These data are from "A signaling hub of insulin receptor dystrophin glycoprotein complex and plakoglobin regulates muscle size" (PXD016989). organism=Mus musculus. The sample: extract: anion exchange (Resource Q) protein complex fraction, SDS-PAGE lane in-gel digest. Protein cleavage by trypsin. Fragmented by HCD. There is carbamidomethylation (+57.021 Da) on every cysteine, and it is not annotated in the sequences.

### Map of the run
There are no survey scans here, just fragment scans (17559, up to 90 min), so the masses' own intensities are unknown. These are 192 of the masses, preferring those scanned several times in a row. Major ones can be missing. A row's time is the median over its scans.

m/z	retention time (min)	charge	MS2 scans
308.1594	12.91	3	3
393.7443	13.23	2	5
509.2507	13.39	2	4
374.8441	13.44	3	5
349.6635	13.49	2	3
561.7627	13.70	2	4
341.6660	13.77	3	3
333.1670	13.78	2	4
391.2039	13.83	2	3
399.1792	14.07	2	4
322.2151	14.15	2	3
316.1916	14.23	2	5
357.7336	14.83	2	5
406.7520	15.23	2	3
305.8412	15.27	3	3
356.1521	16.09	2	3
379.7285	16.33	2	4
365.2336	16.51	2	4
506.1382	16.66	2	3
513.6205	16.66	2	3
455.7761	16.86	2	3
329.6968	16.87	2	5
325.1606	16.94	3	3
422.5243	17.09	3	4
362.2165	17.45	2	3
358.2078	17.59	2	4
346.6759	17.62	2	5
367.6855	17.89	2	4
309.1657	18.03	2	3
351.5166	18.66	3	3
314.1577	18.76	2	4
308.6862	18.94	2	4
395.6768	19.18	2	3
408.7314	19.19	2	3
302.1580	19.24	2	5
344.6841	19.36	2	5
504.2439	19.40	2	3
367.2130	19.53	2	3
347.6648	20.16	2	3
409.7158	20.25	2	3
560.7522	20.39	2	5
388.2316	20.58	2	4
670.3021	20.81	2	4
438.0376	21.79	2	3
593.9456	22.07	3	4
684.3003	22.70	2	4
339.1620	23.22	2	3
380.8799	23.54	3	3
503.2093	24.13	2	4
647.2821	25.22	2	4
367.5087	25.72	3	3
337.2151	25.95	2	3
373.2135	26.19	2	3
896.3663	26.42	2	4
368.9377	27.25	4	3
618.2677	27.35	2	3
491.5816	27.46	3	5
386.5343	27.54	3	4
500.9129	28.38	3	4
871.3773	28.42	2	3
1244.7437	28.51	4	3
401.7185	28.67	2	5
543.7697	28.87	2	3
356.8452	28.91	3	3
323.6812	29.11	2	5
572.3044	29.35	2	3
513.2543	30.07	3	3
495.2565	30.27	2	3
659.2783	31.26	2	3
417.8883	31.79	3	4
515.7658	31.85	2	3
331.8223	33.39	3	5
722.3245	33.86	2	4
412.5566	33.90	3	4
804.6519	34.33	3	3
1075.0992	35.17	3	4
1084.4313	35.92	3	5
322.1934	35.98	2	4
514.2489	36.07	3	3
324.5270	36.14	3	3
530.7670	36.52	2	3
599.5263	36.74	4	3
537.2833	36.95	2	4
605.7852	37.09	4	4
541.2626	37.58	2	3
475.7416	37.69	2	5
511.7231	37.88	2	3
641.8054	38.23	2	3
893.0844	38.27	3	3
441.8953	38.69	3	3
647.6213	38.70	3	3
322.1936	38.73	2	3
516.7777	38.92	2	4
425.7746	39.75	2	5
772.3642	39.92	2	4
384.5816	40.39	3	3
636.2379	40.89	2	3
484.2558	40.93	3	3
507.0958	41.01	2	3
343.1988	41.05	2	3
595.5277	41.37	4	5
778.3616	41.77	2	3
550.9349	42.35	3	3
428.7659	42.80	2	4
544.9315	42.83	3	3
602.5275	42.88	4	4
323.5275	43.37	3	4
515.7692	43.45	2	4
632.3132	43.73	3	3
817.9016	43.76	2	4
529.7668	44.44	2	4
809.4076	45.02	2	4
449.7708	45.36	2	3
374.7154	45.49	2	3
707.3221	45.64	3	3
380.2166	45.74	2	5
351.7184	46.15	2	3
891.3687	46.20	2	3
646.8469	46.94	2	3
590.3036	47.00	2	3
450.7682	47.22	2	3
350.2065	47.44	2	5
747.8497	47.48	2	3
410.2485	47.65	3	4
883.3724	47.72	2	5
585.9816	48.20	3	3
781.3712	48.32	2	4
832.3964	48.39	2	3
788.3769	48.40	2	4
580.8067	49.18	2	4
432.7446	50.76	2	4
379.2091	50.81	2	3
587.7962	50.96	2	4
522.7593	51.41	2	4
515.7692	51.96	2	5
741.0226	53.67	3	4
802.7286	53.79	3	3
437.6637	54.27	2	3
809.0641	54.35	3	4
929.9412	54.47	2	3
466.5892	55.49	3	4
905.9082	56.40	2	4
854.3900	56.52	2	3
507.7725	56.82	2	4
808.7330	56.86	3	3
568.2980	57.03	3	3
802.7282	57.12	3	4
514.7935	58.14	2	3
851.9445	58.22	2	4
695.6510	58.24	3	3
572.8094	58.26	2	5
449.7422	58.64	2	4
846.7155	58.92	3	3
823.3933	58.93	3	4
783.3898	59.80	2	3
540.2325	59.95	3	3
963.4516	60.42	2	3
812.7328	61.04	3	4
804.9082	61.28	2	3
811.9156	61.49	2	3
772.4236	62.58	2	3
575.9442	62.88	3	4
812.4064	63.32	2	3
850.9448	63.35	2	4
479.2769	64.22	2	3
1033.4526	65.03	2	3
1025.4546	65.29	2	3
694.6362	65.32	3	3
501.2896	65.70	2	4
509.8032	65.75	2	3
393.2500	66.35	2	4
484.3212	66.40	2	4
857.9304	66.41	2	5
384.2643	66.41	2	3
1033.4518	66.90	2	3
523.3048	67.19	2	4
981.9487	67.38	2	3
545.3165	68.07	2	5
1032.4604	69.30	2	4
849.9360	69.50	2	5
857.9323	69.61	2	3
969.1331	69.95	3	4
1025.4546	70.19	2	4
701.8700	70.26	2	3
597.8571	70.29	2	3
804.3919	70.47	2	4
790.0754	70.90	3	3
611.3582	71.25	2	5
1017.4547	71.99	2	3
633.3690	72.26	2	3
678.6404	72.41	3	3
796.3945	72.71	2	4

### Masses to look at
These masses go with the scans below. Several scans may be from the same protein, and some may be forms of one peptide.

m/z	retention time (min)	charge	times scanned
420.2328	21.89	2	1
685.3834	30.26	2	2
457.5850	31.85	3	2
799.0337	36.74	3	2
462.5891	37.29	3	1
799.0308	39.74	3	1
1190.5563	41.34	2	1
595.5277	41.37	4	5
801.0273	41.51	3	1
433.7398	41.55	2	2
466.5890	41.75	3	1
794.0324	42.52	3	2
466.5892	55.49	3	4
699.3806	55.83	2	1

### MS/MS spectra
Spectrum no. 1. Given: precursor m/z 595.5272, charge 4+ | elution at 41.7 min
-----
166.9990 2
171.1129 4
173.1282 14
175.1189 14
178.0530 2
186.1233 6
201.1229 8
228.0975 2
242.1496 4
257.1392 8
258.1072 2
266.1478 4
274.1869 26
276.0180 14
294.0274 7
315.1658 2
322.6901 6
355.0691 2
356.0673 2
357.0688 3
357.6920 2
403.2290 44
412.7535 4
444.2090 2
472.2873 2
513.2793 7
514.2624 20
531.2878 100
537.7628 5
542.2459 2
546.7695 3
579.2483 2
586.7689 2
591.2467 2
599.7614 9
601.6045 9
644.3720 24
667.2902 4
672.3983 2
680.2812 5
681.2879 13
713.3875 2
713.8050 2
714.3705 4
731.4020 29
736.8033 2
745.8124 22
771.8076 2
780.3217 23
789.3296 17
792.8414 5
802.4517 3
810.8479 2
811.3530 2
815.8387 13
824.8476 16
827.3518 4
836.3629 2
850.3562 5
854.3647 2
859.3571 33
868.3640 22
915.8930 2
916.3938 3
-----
Suggested sequence: GKEEM[+15.9949]LNQHDYESASLQEVR
Estimated confidence: confident
Fragment annotation: 175.1189 y1; 274.1869 y2; 403.2290 y3; 531.2878 y4; 266.1478 y4++; 644.3720 y5; 322.6901 y5++; 731.4020 y6; 186.1233 b2; 315.1658 b3; 444.2090 b4; 591.2467 b5; 542.2459 b9++; 599.7614 b10++; 681.2879 b11++; 745.8124 b12++; 789.3296 b13++; 824.8476 b14++; 868.3640 b15++; 579.2483 b15+++; 513.2793 y4-H2O; 514.2624 y4-NH3; 257.1392 y4-H2O++; 713.3875 y6-H2O; 714.3705 y6-NH3; 357.6920 y6-NH3++; 736.8033 b12-H2O++; 780.3217 b13-H2O++; 815.8387 b14-H2O++; 859.3571 b15-H2O++; 915.8930 b16-H2O++; 916.3938 b16-NH3++; 173.1282 internal-SL-CO; 201.1229 internal-SL; 242.1496 internal-LQ; 258.1072 internal-QE

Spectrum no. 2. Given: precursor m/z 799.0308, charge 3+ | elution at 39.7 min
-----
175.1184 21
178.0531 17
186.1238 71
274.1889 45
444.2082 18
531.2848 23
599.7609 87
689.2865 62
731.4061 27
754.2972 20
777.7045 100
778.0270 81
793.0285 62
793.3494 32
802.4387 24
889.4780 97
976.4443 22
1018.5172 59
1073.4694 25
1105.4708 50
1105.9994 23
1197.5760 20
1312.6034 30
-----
Suggested sequence: GKEEM[+31.9898]LNQHDYESASLQEVR
Estimated confidence: doubtful
Fragment annotation: 175.1184 y1; 274.1889 y2; 531.2848 y4; 731.4061 y6; 802.4387 y7; 889.4780 y8; 1018.5172 y9; 976.4443 y16++; 1105.4708 y18++; 186.1238 b2; 444.2082 b4; 689.2865 b11++; 793.0285 prec-H2O+++; 793.3494 prec-NH3+++

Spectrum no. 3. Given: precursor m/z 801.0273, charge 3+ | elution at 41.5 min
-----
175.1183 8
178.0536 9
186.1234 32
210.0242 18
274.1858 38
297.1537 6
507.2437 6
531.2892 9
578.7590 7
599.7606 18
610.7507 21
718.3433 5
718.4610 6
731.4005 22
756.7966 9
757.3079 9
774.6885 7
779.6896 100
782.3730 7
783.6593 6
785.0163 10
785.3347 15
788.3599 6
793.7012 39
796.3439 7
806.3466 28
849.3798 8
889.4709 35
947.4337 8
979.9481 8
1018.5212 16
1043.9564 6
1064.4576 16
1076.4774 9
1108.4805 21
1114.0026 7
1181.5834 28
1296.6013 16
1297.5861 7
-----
Relative to scan 1, the neutral mass is about 21.98 Da heavier. Recurring here: that scan's b2, y1, y2, y4 and y6. Moved by the same mass, divided by the ion's charge: that scan's b10++ to 610.7507, b12++ to 756.7966.
Suggested sequence: GKEEM[+15.9949]LNQHDYESASLQEVR and a sodium ion in place of a proton (+21.982 Da), position not fixed by the fragments
Estimated confidence: leaning
Alternatives: GKEEMLNQH[+15.9949]DYESASLQEVR with a sodium ion in place of a proton (+21.982 Da); the site is not settled, doubtful
Same sequence; the site is what is uncertain.
Fragment annotation, taking the likeliest candidate: 175.1183 y1; 274.1858 y2; 531.2892 y4; 731.4005 y6; 889.4709 y8; 1018.5212 y9; 1181.5834 y10; 1296.6013 y11; 1043.9564 y17++; 1108.4805 y18++; 186.1234 b2; 610.7507 b10++; 756.7966 b12++; 1064.4576 b18++; 1076.4774 y18-CH4SO++; 297.1537 b3-H2O; 779.6896 prec-CH4SO+++

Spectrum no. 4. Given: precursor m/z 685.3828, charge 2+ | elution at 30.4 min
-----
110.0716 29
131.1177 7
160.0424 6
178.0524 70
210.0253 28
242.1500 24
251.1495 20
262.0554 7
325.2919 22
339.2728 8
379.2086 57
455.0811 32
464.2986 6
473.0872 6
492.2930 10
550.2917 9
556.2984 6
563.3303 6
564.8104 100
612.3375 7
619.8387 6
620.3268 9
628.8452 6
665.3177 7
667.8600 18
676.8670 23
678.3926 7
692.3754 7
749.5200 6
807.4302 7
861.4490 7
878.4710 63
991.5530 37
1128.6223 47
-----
Suggested sequence: LQHLAEKFQQK
Estimated confidence: confident
Fragment annotation: 550.2917 y4; 678.3926 y5; 807.4302 y6; 878.4710 y7; 991.5530 y8; 1128.6223 y9; 564.8104 y9++; 628.8452 y10++; 242.1500 b2; 379.2086 b3; 492.2930 b4; 563.3303 b5; 692.3754 b6; 612.3375 b10++; 861.4490 y7-NH3; 556.2984 y9-NH3++; 619.8387 y10-H2O++; 620.3268 y10-NH3++; 464.2986 a4; 676.8670 prec-NH3++; 251.1495 internal-HL; 110.0716 imm(H)

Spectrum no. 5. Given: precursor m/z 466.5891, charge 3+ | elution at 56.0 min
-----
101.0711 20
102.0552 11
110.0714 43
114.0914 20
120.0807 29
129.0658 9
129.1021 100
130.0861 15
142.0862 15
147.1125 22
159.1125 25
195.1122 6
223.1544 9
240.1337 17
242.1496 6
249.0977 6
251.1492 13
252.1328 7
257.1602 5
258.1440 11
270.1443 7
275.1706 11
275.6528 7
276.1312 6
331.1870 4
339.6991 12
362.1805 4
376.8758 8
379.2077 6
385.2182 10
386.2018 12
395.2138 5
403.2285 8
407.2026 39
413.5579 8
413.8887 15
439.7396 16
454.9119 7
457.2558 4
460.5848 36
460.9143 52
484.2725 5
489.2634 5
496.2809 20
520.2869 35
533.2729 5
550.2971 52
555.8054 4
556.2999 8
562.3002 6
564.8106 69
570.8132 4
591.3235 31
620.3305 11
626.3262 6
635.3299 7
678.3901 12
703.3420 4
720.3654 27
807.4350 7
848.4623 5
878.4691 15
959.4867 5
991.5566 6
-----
Compared with scan 4, the neutral mass is about 27.99 Da heavier. The peaks in common include scan 4's y4, y5, y6, y7, y8 and y9++. Moved by the same mass: that scan's b2 to 270.1443, b3 to 407.2026, b4 to 520.2869, b5 to 591.3235, b6 to 720.3654.
Suggested sequence: [+27.9949]-LQHLAEKFQQK
Estimated confidence: fairly confident
Fragment annotation: 147.1125 y1; 275.1706 y2; 403.2285 y3; 550.2971 y4; 275.6528 y4++; 678.3901 y5; 339.6991 y5++; 807.4350 y6; 878.4691 y7; 439.7396 y7++; 991.5566 y8; 496.2809 y8++; 564.8106 y9++; 376.8758 y9+++; 142.0862 b1; 270.1443 b2; 407.2026 b3; 520.2869 b4; 591.3235 b5; 720.3654 b6; 848.4623 b7; 562.3002 b9++; 626.3262 b10++; 129.1021 y1-H2O; 130.0861 y1-NH3; 257.1602 y2-H2O; 258.1440 y2-NH3; 385.2182 y3-H2O; 386.2018 y3-NH3; 533.2729 y4-NH3; 331.1870 y5-NH3++; 395.2138 y6-H2O++; 555.8054 y9-H2O++; 556.2999 y9-NH3++; 620.3305 y10-NH3++; 252.1328 b2-H2O; 703.3420 b6-NH3; 489.2634 b8-H2O++; 114.0914 a1; 242.1496 a2; 379.2077 a3; 460.5848 prec-H2O+++; 460.9143 prec-NH3+++; 223.1544 internal-HL-CO; 251.1492 internal-HL; 276.1312 internal-FQ; 101.0711 imm(Q); 102.0552 imm(E); 110.0714 imm(H); 120.0807 imm(F)

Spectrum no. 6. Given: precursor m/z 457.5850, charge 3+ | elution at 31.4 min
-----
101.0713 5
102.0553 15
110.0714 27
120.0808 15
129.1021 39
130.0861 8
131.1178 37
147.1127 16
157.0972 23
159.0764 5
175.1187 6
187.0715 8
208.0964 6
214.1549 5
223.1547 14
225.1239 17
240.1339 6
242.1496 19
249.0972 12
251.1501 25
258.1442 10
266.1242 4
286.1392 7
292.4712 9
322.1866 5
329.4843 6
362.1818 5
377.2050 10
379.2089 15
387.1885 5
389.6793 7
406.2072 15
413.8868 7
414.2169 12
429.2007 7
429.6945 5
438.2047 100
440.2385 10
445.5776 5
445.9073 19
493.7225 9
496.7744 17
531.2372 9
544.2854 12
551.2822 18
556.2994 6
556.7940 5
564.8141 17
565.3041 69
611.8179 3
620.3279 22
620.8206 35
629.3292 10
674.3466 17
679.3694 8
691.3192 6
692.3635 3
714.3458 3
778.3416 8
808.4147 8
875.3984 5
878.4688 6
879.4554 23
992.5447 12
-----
Against scan 4, this peptide measures about 0.98 Da heavier. Shared peaks include that scan's b2 and b3. Moved by the same mass, divided by the ion's charge: that scan's y4 to 551.2822, y6 to 808.4147, y7 to 879.4554, y8 to 992.5447, y9++ to 565.3041.
Suggested sequence: LQHLAEKFQQ[+0.9840]K
Estimated confidence: leaning
Alternatives: LQHLAEKFQ[+0.9840]QK, doubtful
Same sequence; the site is what is uncertain.
Fragment annotation, taking the likeliest candidate: 147.1127 y1; 551.2822 y4; 808.4147 y6; 879.4554 y7; 992.5447 y8; 496.7744 y8++; 565.3041 y9++; 377.2050 y9+++; 629.3292 y10++; 242.1496 b2; 379.2089 b3; 129.1021 y1-H2O; 130.0861 y1-NH3; 258.1442 y2-H2O; 387.1885 y3-NH3; 556.2994 y9-H2O++; 556.7940 y9-NH3++; 620.3279 y10-H2O++; 620.8206 y10-NH3++; 225.1239 b2-NH3; 362.1818 b3-NH3; 214.1549 a2; 223.1547 internal-HL-CO; 251.1501 internal-HL; 266.1242 internal-QH; 322.1866 internal-HLA; 101.0713 imm(Q); 102.0553 imm(E); 110.0714 imm(H); 120.0808 imm(F)

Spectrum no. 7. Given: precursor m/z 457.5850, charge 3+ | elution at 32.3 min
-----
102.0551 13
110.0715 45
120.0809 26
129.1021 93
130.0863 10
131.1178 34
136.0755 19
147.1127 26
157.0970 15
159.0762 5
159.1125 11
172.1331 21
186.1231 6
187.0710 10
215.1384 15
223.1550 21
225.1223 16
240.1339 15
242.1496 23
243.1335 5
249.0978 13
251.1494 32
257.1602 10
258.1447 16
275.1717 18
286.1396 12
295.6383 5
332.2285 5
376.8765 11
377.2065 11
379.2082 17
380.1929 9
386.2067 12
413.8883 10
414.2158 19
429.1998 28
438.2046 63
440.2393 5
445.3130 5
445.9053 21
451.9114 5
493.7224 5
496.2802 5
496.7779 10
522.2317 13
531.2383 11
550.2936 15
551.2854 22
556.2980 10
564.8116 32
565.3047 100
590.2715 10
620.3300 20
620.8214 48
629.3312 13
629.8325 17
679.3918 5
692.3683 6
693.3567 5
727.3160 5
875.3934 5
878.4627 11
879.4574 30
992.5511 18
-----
Compared with scan 4, this peptide measures about 0.98 Da heavier. Recurring here: scan 4's b2, b3 and b6. Moved by the same mass, divided by the ion's charge: that scan's y4 to 551.2854, y7 to 879.4574, y8 to 992.5511, y9++ to 565.3047, y10++ to 629.3312.
Suggested sequence: LQHLAEKFQ[+0.9840]QK
Estimated confidence: fairly confident
Fragment annotation: 147.1127 y1; 275.1717 y2; 551.2854 y4; 879.4574 y7; 440.2393 y7++; 992.5511 y8; 496.7779 y8++; 565.3047 y9++; 377.2065 y9+++; 629.3312 y10++; 242.1496 b2; 379.2082 b3; 692.3683 b6; 129.1021 y1-H2O; 130.0863 y1-NH3; 257.1602 y2-H2O; 258.1447 y2-NH3; 386.2067 y3-H2O; 556.2980 y9-H2O++; 620.3300 y10-H2O++; 620.8214 y10-NH3++; 225.1223 b2-NH3; 451.9114 prec-NH3+++; 223.1550 internal-HL-CO; 251.1494 internal-HL; 102.0551 imm(E); 110.0715 imm(H); 120.0809 imm(F); 629.8325 y10++ isotope

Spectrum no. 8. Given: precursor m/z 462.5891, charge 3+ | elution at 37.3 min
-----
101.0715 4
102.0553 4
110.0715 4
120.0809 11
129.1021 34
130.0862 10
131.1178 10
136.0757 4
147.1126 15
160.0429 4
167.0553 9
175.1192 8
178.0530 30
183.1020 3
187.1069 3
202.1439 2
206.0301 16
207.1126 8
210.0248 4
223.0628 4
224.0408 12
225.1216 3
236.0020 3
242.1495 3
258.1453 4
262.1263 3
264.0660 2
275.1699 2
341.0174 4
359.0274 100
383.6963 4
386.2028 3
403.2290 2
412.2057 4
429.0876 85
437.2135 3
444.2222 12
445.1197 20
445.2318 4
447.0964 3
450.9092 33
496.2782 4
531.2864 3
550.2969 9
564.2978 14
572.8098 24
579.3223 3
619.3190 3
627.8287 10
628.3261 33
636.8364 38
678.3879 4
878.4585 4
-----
Compared with scan 4, the neutral mass is about 15.99 Da heavier. The peaks in common include that scan's b2, y4, y5 and y7. Moved by the same mass, divided by the ion's charge: that scan's b5 to 579.3223, y9++ to 572.8098, y10++ to 636.8364.
Suggested sequence: LQH[+15.9949]LAEKFQQK
Estimated confidence: fairly confident
Fragment annotation: 147.1126 y1; 275.1699 y2; 403.2290 y3; 550.2969 y4; 678.3879 y5; 878.4585 y7; 496.2782 y8++; 572.8098 y9++; 636.8364 y10++; 242.1495 b2; 579.3223 b5; 129.1021 y1-H2O; 130.0862 y1-NH3; 258.1453 y2-NH3; 386.2028 y3-NH3; 564.2978 y9-NH3++; 627.8287 y10-H2O++; 628.3261 y10-NH3++; 225.1216 b2-NH3; 101.0715 imm(Q); 102.0553 imm(E); 110.0715 imm(H); 120.0809 imm(F)

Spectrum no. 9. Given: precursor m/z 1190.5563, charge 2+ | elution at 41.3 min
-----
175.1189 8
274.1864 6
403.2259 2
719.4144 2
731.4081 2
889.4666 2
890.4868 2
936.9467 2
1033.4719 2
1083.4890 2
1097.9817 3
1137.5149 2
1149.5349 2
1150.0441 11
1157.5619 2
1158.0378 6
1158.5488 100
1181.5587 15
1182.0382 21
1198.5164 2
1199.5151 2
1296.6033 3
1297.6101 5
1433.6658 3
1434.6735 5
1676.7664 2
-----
Suggested sequence: GKEEM[+15.9949]LNQHDYESASLQEVR selected as M+1
Estimated confidence: fairly confident
Fragment annotation: 175.1189 y1; 274.1864 y2; 403.2259 y3; 731.4081 y6; 889.4666 y8; 1296.6033 y11; 1433.6658 y12; 1083.4890 b9; 1198.5164 b10; 1199.5151 b10 isotope; 1297.6101 y11 isotope; 1434.6735 y12 isotope

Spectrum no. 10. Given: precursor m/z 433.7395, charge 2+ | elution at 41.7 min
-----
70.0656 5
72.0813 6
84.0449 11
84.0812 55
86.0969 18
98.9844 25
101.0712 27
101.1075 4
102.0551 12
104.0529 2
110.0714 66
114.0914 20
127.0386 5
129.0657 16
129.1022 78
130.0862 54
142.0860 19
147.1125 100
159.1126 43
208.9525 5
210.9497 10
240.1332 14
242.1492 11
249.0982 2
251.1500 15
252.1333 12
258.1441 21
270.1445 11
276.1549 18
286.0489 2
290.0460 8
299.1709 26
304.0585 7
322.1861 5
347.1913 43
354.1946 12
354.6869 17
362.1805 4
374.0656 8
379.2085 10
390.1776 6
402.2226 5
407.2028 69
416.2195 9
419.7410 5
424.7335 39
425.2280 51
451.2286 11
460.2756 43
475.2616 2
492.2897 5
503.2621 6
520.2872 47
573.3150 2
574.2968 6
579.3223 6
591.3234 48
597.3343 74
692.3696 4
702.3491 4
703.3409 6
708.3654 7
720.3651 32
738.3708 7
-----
Against scan 5, this peptide measures about 531.28 Da lighter. The peaks in common include scan 5's b1, b2, b3, b4, b5, b6 and y1. Shifted by that mass, divided by the ion's charge: scan 5's y6 to 276.1549 (y2 here), y7 to 347.1913 (y3 here), y8 to 460.2756 (y4 here), y9++ to 299.1709 (y5++ here).
Suggested sequence: [+27.9949]-LQHLAEK
Estimated confidence: fairly confident
Fragment annotation: 147.1125 y1; 276.1549 y2; 347.1913 y3; 460.2756 y4; 597.3343 y5; 299.1709 y5++; 142.0860 b1; 270.1445 b2; 407.2028 b3; 520.2872 b4; 591.3234 b5; 720.3651 b6; 129.1022 y1-H2O; 130.0862 y1-NH3; 258.1441 y2-H2O; 579.3223 y5-H2O; 708.3654 y6-NH3; 354.1946 y6-H2O++; 354.6869 y6-NH3++; 252.1333 b2-H2O; 390.1776 b3-NH3; 503.2621 b4-NH3; 573.3150 b5-H2O; 574.2968 b5-NH3; 702.3491 b6-H2O; 703.3409 b6-NH3; 114.0914 a1; 242.1492 a2; 379.2085 a3; 492.2897 a4; 692.3696 a6; 424.7335 prec-H2O++; 425.2280 prec-NH3++; 251.1500 internal-HL; 322.1861 internal-HLA; 451.2286 internal-HLAE; 84.0449 imm(E-H2O); 84.0812 imm(K-NH3); 86.0969 imm(L/I); 101.0712 imm(Q); 101.1075 imm(K); 102.0551 imm(E); 110.0714 imm(H)

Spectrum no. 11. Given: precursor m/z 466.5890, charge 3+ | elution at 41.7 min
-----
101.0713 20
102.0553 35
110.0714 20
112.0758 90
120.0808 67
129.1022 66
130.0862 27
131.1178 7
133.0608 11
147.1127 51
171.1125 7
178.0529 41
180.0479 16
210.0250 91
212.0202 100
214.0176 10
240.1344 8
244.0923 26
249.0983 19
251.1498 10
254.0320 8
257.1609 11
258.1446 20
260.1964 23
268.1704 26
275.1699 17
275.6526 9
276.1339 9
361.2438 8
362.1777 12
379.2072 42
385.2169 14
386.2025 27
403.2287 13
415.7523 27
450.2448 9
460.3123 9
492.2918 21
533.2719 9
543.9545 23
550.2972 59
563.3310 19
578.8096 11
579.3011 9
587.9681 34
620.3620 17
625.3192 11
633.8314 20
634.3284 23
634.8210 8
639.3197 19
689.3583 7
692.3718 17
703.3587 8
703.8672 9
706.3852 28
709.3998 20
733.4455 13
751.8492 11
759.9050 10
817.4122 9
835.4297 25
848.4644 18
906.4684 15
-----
The same precursor as scan 5, but 14 min earlier. A modification may sit on another residue here, which would move the fragments between the two sites. Recurring here: that scan's b7, y1, y2, y3, y4 and y4++.
Suggested sequence: LQHLAEK[+27.9949]FQQK
Estimated confidence: fairly confident
Fragment annotation: 147.1127 y1; 275.1699 y2; 403.2287 y3; 550.2972 y4; 275.6526 y4++; 706.3852 y5; 835.4297 y6; 906.4684 y7; 578.8096 y9++; 379.2072 b3; 492.2918 b4; 563.3310 b5; 692.3718 b6; 848.4644 b7; 129.1022 y1-H2O; 130.0862 y1-NH3; 257.1609 y2-H2O; 258.1446 y2-NH3; 385.2169 y3-H2O; 386.2025 y3-NH3; 533.2719 y4-NH3; 689.3583 y5-NH3; 817.4122 y6-H2O; 633.8314 y10-H2O++; 634.3284 y10-NH3++; 362.1777 b3-NH3; 450.2448 internal-QHLA; 101.0713 imm(Q); 102.0553 imm(E); 110.0714 imm(H); 120.0808 imm(F)

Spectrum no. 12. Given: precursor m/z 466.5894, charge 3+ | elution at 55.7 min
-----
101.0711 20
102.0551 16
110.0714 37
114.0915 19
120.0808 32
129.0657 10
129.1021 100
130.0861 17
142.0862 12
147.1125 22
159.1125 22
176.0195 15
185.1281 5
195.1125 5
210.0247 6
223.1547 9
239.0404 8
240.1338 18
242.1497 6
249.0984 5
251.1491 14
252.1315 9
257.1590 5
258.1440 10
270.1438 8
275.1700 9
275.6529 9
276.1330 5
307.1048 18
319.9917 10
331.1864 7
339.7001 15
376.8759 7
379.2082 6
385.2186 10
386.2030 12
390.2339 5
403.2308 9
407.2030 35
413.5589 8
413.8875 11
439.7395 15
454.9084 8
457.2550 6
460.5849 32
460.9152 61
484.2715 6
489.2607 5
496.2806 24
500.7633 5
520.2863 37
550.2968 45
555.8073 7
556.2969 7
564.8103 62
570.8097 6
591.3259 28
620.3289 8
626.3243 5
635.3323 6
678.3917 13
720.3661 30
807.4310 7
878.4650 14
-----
The same precursor as scan 5 and at about the same time. Shared peaks include scan 5's y5, y5++, y6, y7, y7++, y8++, y9++ and y9+++.
Suggested sequence: [+27.9949]-LQHLAEKFQQK
Estimated confidence: fairly confident
Fragment annotation: 147.1125 y1; 275.1700 y2; 403.2308 y3; 550.2968 y4; 275.6529 y4++; 678.3917 y5; 339.7001 y5++; 807.4310 y6; 878.4650 y7; 439.7395 y7++; 496.2806 y8++; 564.8103 y9++; 376.8759 y9+++; 142.0862 b1; 270.1438 b2; 407.2030 b3; 520.2863 b4; 591.3259 b5; 720.3661 b6; 626.3243 b10++; 129.1021 y1-H2O; 130.0861 y1-NH3; 257.1590 y2-H2O; 258.1440 y2-NH3; 385.2186 y3-H2O; 386.2030 y3-NH3; 331.1864 y5-NH3++; 555.8073 y9-H2O++; 556.2969 y9-NH3++; 620.3289 y10-NH3++; 252.1315 b2-H2O; 489.2607 b8-H2O++; 114.0915 a1; 242.1497 a2; 379.2082 a3; 460.5849 prec-H2O+++; 460.9152 prec-NH3+++; 185.1281 internal-LA; 223.1547 internal-HL-CO; 251.1491 internal-HL; 276.1330 internal-FQ; 101.0711 imm(Q); 102.0551 imm(E); 110.0714 imm(H); 120.0808 imm(F)

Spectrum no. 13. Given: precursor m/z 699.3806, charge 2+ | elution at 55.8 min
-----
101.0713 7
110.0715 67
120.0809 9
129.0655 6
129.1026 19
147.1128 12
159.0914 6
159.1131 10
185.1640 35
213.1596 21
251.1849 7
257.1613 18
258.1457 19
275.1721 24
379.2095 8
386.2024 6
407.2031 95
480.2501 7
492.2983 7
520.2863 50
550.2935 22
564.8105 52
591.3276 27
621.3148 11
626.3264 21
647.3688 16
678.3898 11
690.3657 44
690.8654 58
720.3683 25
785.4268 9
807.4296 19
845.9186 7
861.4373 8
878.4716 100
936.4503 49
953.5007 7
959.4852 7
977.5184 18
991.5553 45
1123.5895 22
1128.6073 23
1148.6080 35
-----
The same neutral mass as scan 12, in a different charge state and at about the same time. The peaks in common include scan 12's b10++, y1, y2, y4, y5, y6, y7 and y9++.
Suggested sequence: [+27.9949]-LQHLAEKFQQK
Estimated confidence: fairly confident
Fragment annotation: 147.1128 y1; 275.1721 y2; 550.2935 y4; 678.3898 y5; 807.4296 y6; 878.4716 y7; 991.5553 y8; 1128.6073 y9; 564.8105 y9++; 407.2031 b3; 520.2863 b4; 591.3276 b5; 720.3683 b6; 1123.5895 b9; 626.3264 b10++; 129.1026 y1-H2O; 257.1613 y2-H2O; 258.1457 y2-NH3; 386.2024 y3-NH3; 861.4373 y7-NH3; 977.5184 b8-H2O; 379.2095 a3; 690.3657 prec-H2O++; 690.8654 prec-NH3++; 101.0713 imm(Q); 110.0715 imm(H); 120.0809 imm(F)

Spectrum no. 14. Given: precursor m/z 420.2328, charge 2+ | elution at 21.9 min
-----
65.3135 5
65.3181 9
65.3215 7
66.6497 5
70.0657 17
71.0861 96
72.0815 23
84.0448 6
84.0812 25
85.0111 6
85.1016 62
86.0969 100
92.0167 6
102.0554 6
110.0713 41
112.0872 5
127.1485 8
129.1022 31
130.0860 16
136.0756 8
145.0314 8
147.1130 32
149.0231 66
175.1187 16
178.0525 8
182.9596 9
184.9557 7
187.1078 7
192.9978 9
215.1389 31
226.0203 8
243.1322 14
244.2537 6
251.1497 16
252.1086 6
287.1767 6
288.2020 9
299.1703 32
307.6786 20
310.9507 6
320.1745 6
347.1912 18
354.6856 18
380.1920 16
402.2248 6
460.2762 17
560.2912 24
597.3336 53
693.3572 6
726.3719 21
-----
Suggested sequence: LEHLAEK
Estimated confidence: leaning
Fragment annotation: 147.1130 y1; 347.1912 y3; 460.2762 y4; 597.3336 y5; 299.1703 y5++; 726.3719 y6; 243.1322 b2; 380.1920 b3; 693.3572 b6; 129.1022 y1-H2O; 130.0860 y1-NH3; 354.6856 y6-H2O++; 215.1389 a2; 251.1497 internal-HL; 84.0448 imm(E-H2O); 84.0812 imm(K-NH3); 86.0969 imm(L/I); 102.0554 imm(E); 110.0713 imm(H)

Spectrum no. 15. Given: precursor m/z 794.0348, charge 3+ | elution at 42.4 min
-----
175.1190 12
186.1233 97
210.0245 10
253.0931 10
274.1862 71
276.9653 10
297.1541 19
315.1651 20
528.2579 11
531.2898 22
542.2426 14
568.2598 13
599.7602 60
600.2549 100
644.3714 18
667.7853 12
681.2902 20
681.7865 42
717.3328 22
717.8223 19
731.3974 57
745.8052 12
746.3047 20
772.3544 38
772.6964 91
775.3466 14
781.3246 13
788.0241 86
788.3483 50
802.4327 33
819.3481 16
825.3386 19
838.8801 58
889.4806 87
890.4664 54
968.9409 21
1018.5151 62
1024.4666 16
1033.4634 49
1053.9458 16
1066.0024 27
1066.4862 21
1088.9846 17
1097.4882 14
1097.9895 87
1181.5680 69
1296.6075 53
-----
Compared with scan 1, this peptide measures about 1.00 Da heavier. Shared peaks include scan 1's b2, b3, y1, y2, y4, y5 and y6. Moved by the same mass, divided by the ion's charge: scan 1's b10++ to 600.2549, b11++ to 681.7865, b12++ to 746.3047, b14++ to 825.3386.
Suggested sequence: GKEEM[+15.9949]LN[+0.9840]QHDYESASLQEVR
Estimated confidence: leaning
Alternatives: GKEEM[+15.9949]LNQ[+0.9840]HDYESASLQEVR, doubtful
Same sequence; the site is what is uncertain.
Fragment annotation, taking the likeliest candidate: 175.1190 y1; 274.1862 y2; 531.2898 y4; 644.3714 y5; 731.3974 y6; 802.4327 y7; 889.4806 y8; 1018.5151 y9; 1181.5680 y10; 1296.6075 y11; 717.3328 y12++; 838.8801 y14++; 968.9409 y16++; 1033.4634 y17++; 1097.9895 y18++; 186.1233 b2; 315.1651 b3; 819.3481 b7; 600.2549 b10++; 681.7865 b11++; 746.3047 b12++; 825.3386 b14++; 1053.9458 b18++; 772.3544 y13-H2O++; 1024.4666 y17-H2O++; 1088.9846 y18-H2O++; 297.1541 b3-H2O; 772.6964 prec-CH4SO+++; 788.0241 prec-H2O+++; 788.3483 prec-NH3+++; 253.0931 internal-HD

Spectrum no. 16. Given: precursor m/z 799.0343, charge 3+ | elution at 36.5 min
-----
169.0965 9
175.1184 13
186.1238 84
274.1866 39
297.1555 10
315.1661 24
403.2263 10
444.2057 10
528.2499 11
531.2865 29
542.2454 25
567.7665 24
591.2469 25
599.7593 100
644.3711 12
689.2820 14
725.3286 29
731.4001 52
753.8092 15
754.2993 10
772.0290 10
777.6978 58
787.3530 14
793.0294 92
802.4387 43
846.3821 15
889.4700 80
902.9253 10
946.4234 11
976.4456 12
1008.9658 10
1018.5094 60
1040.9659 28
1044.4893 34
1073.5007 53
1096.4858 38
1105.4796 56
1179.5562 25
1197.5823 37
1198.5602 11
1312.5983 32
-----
Suggested sequence: unidentified

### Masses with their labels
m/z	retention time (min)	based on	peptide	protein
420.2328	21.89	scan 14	LEHLAEK (uncertain)	-
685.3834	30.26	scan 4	LQHLAEKFQQK	Actn3
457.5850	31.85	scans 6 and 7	LQHLAEKFQ[+0.9840]QK	Actn3
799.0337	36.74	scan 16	unlabelled	-
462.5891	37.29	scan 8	LQH[+15.9949]LAEKFQQK	Actn3
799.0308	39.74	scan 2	GKEEM[+31.9898]LNQHDYESASLQEVR (only a guess)	Actn3, if the peptide is right
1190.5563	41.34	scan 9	GKEEM[+15.9949]LNQHDYESASLQEVR selected as M+1	Actn3
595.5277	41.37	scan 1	GKEEM[+15.9949]LNQHDYESASLQEVR	Actn3
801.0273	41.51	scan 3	GKEEM[+15.9949]LNQHDYESASLQEVR plus a sodium ion in place of a proton (+21.982 Da), site not determined (site uncertain)	Actn3
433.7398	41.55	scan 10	[+27.9949]-LQHLAEK	Actn3
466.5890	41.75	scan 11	LQHLAEK[+27.9949]FQQK	Actn3
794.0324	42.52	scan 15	GKEEM[+15.9949]LN[+0.9840]QHDYESASLQEVR (site uncertain)	Actn3
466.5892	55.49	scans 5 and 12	[+27.9949]-LQHLAEKFQQK	Actn3
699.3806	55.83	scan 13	[+27.9949]-LQHLAEKFQQK	Actn3

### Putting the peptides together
- Scans 1, 3, 4, 5, 6, 7, 8, 9, 10, 11, 12, 13 and 15: 3 peptides of Alpha-actinin-3 (Actn3, O88990). These scans cover residues 405-415 and 425-444 of its 900 residues. Scan 2 may belong here too.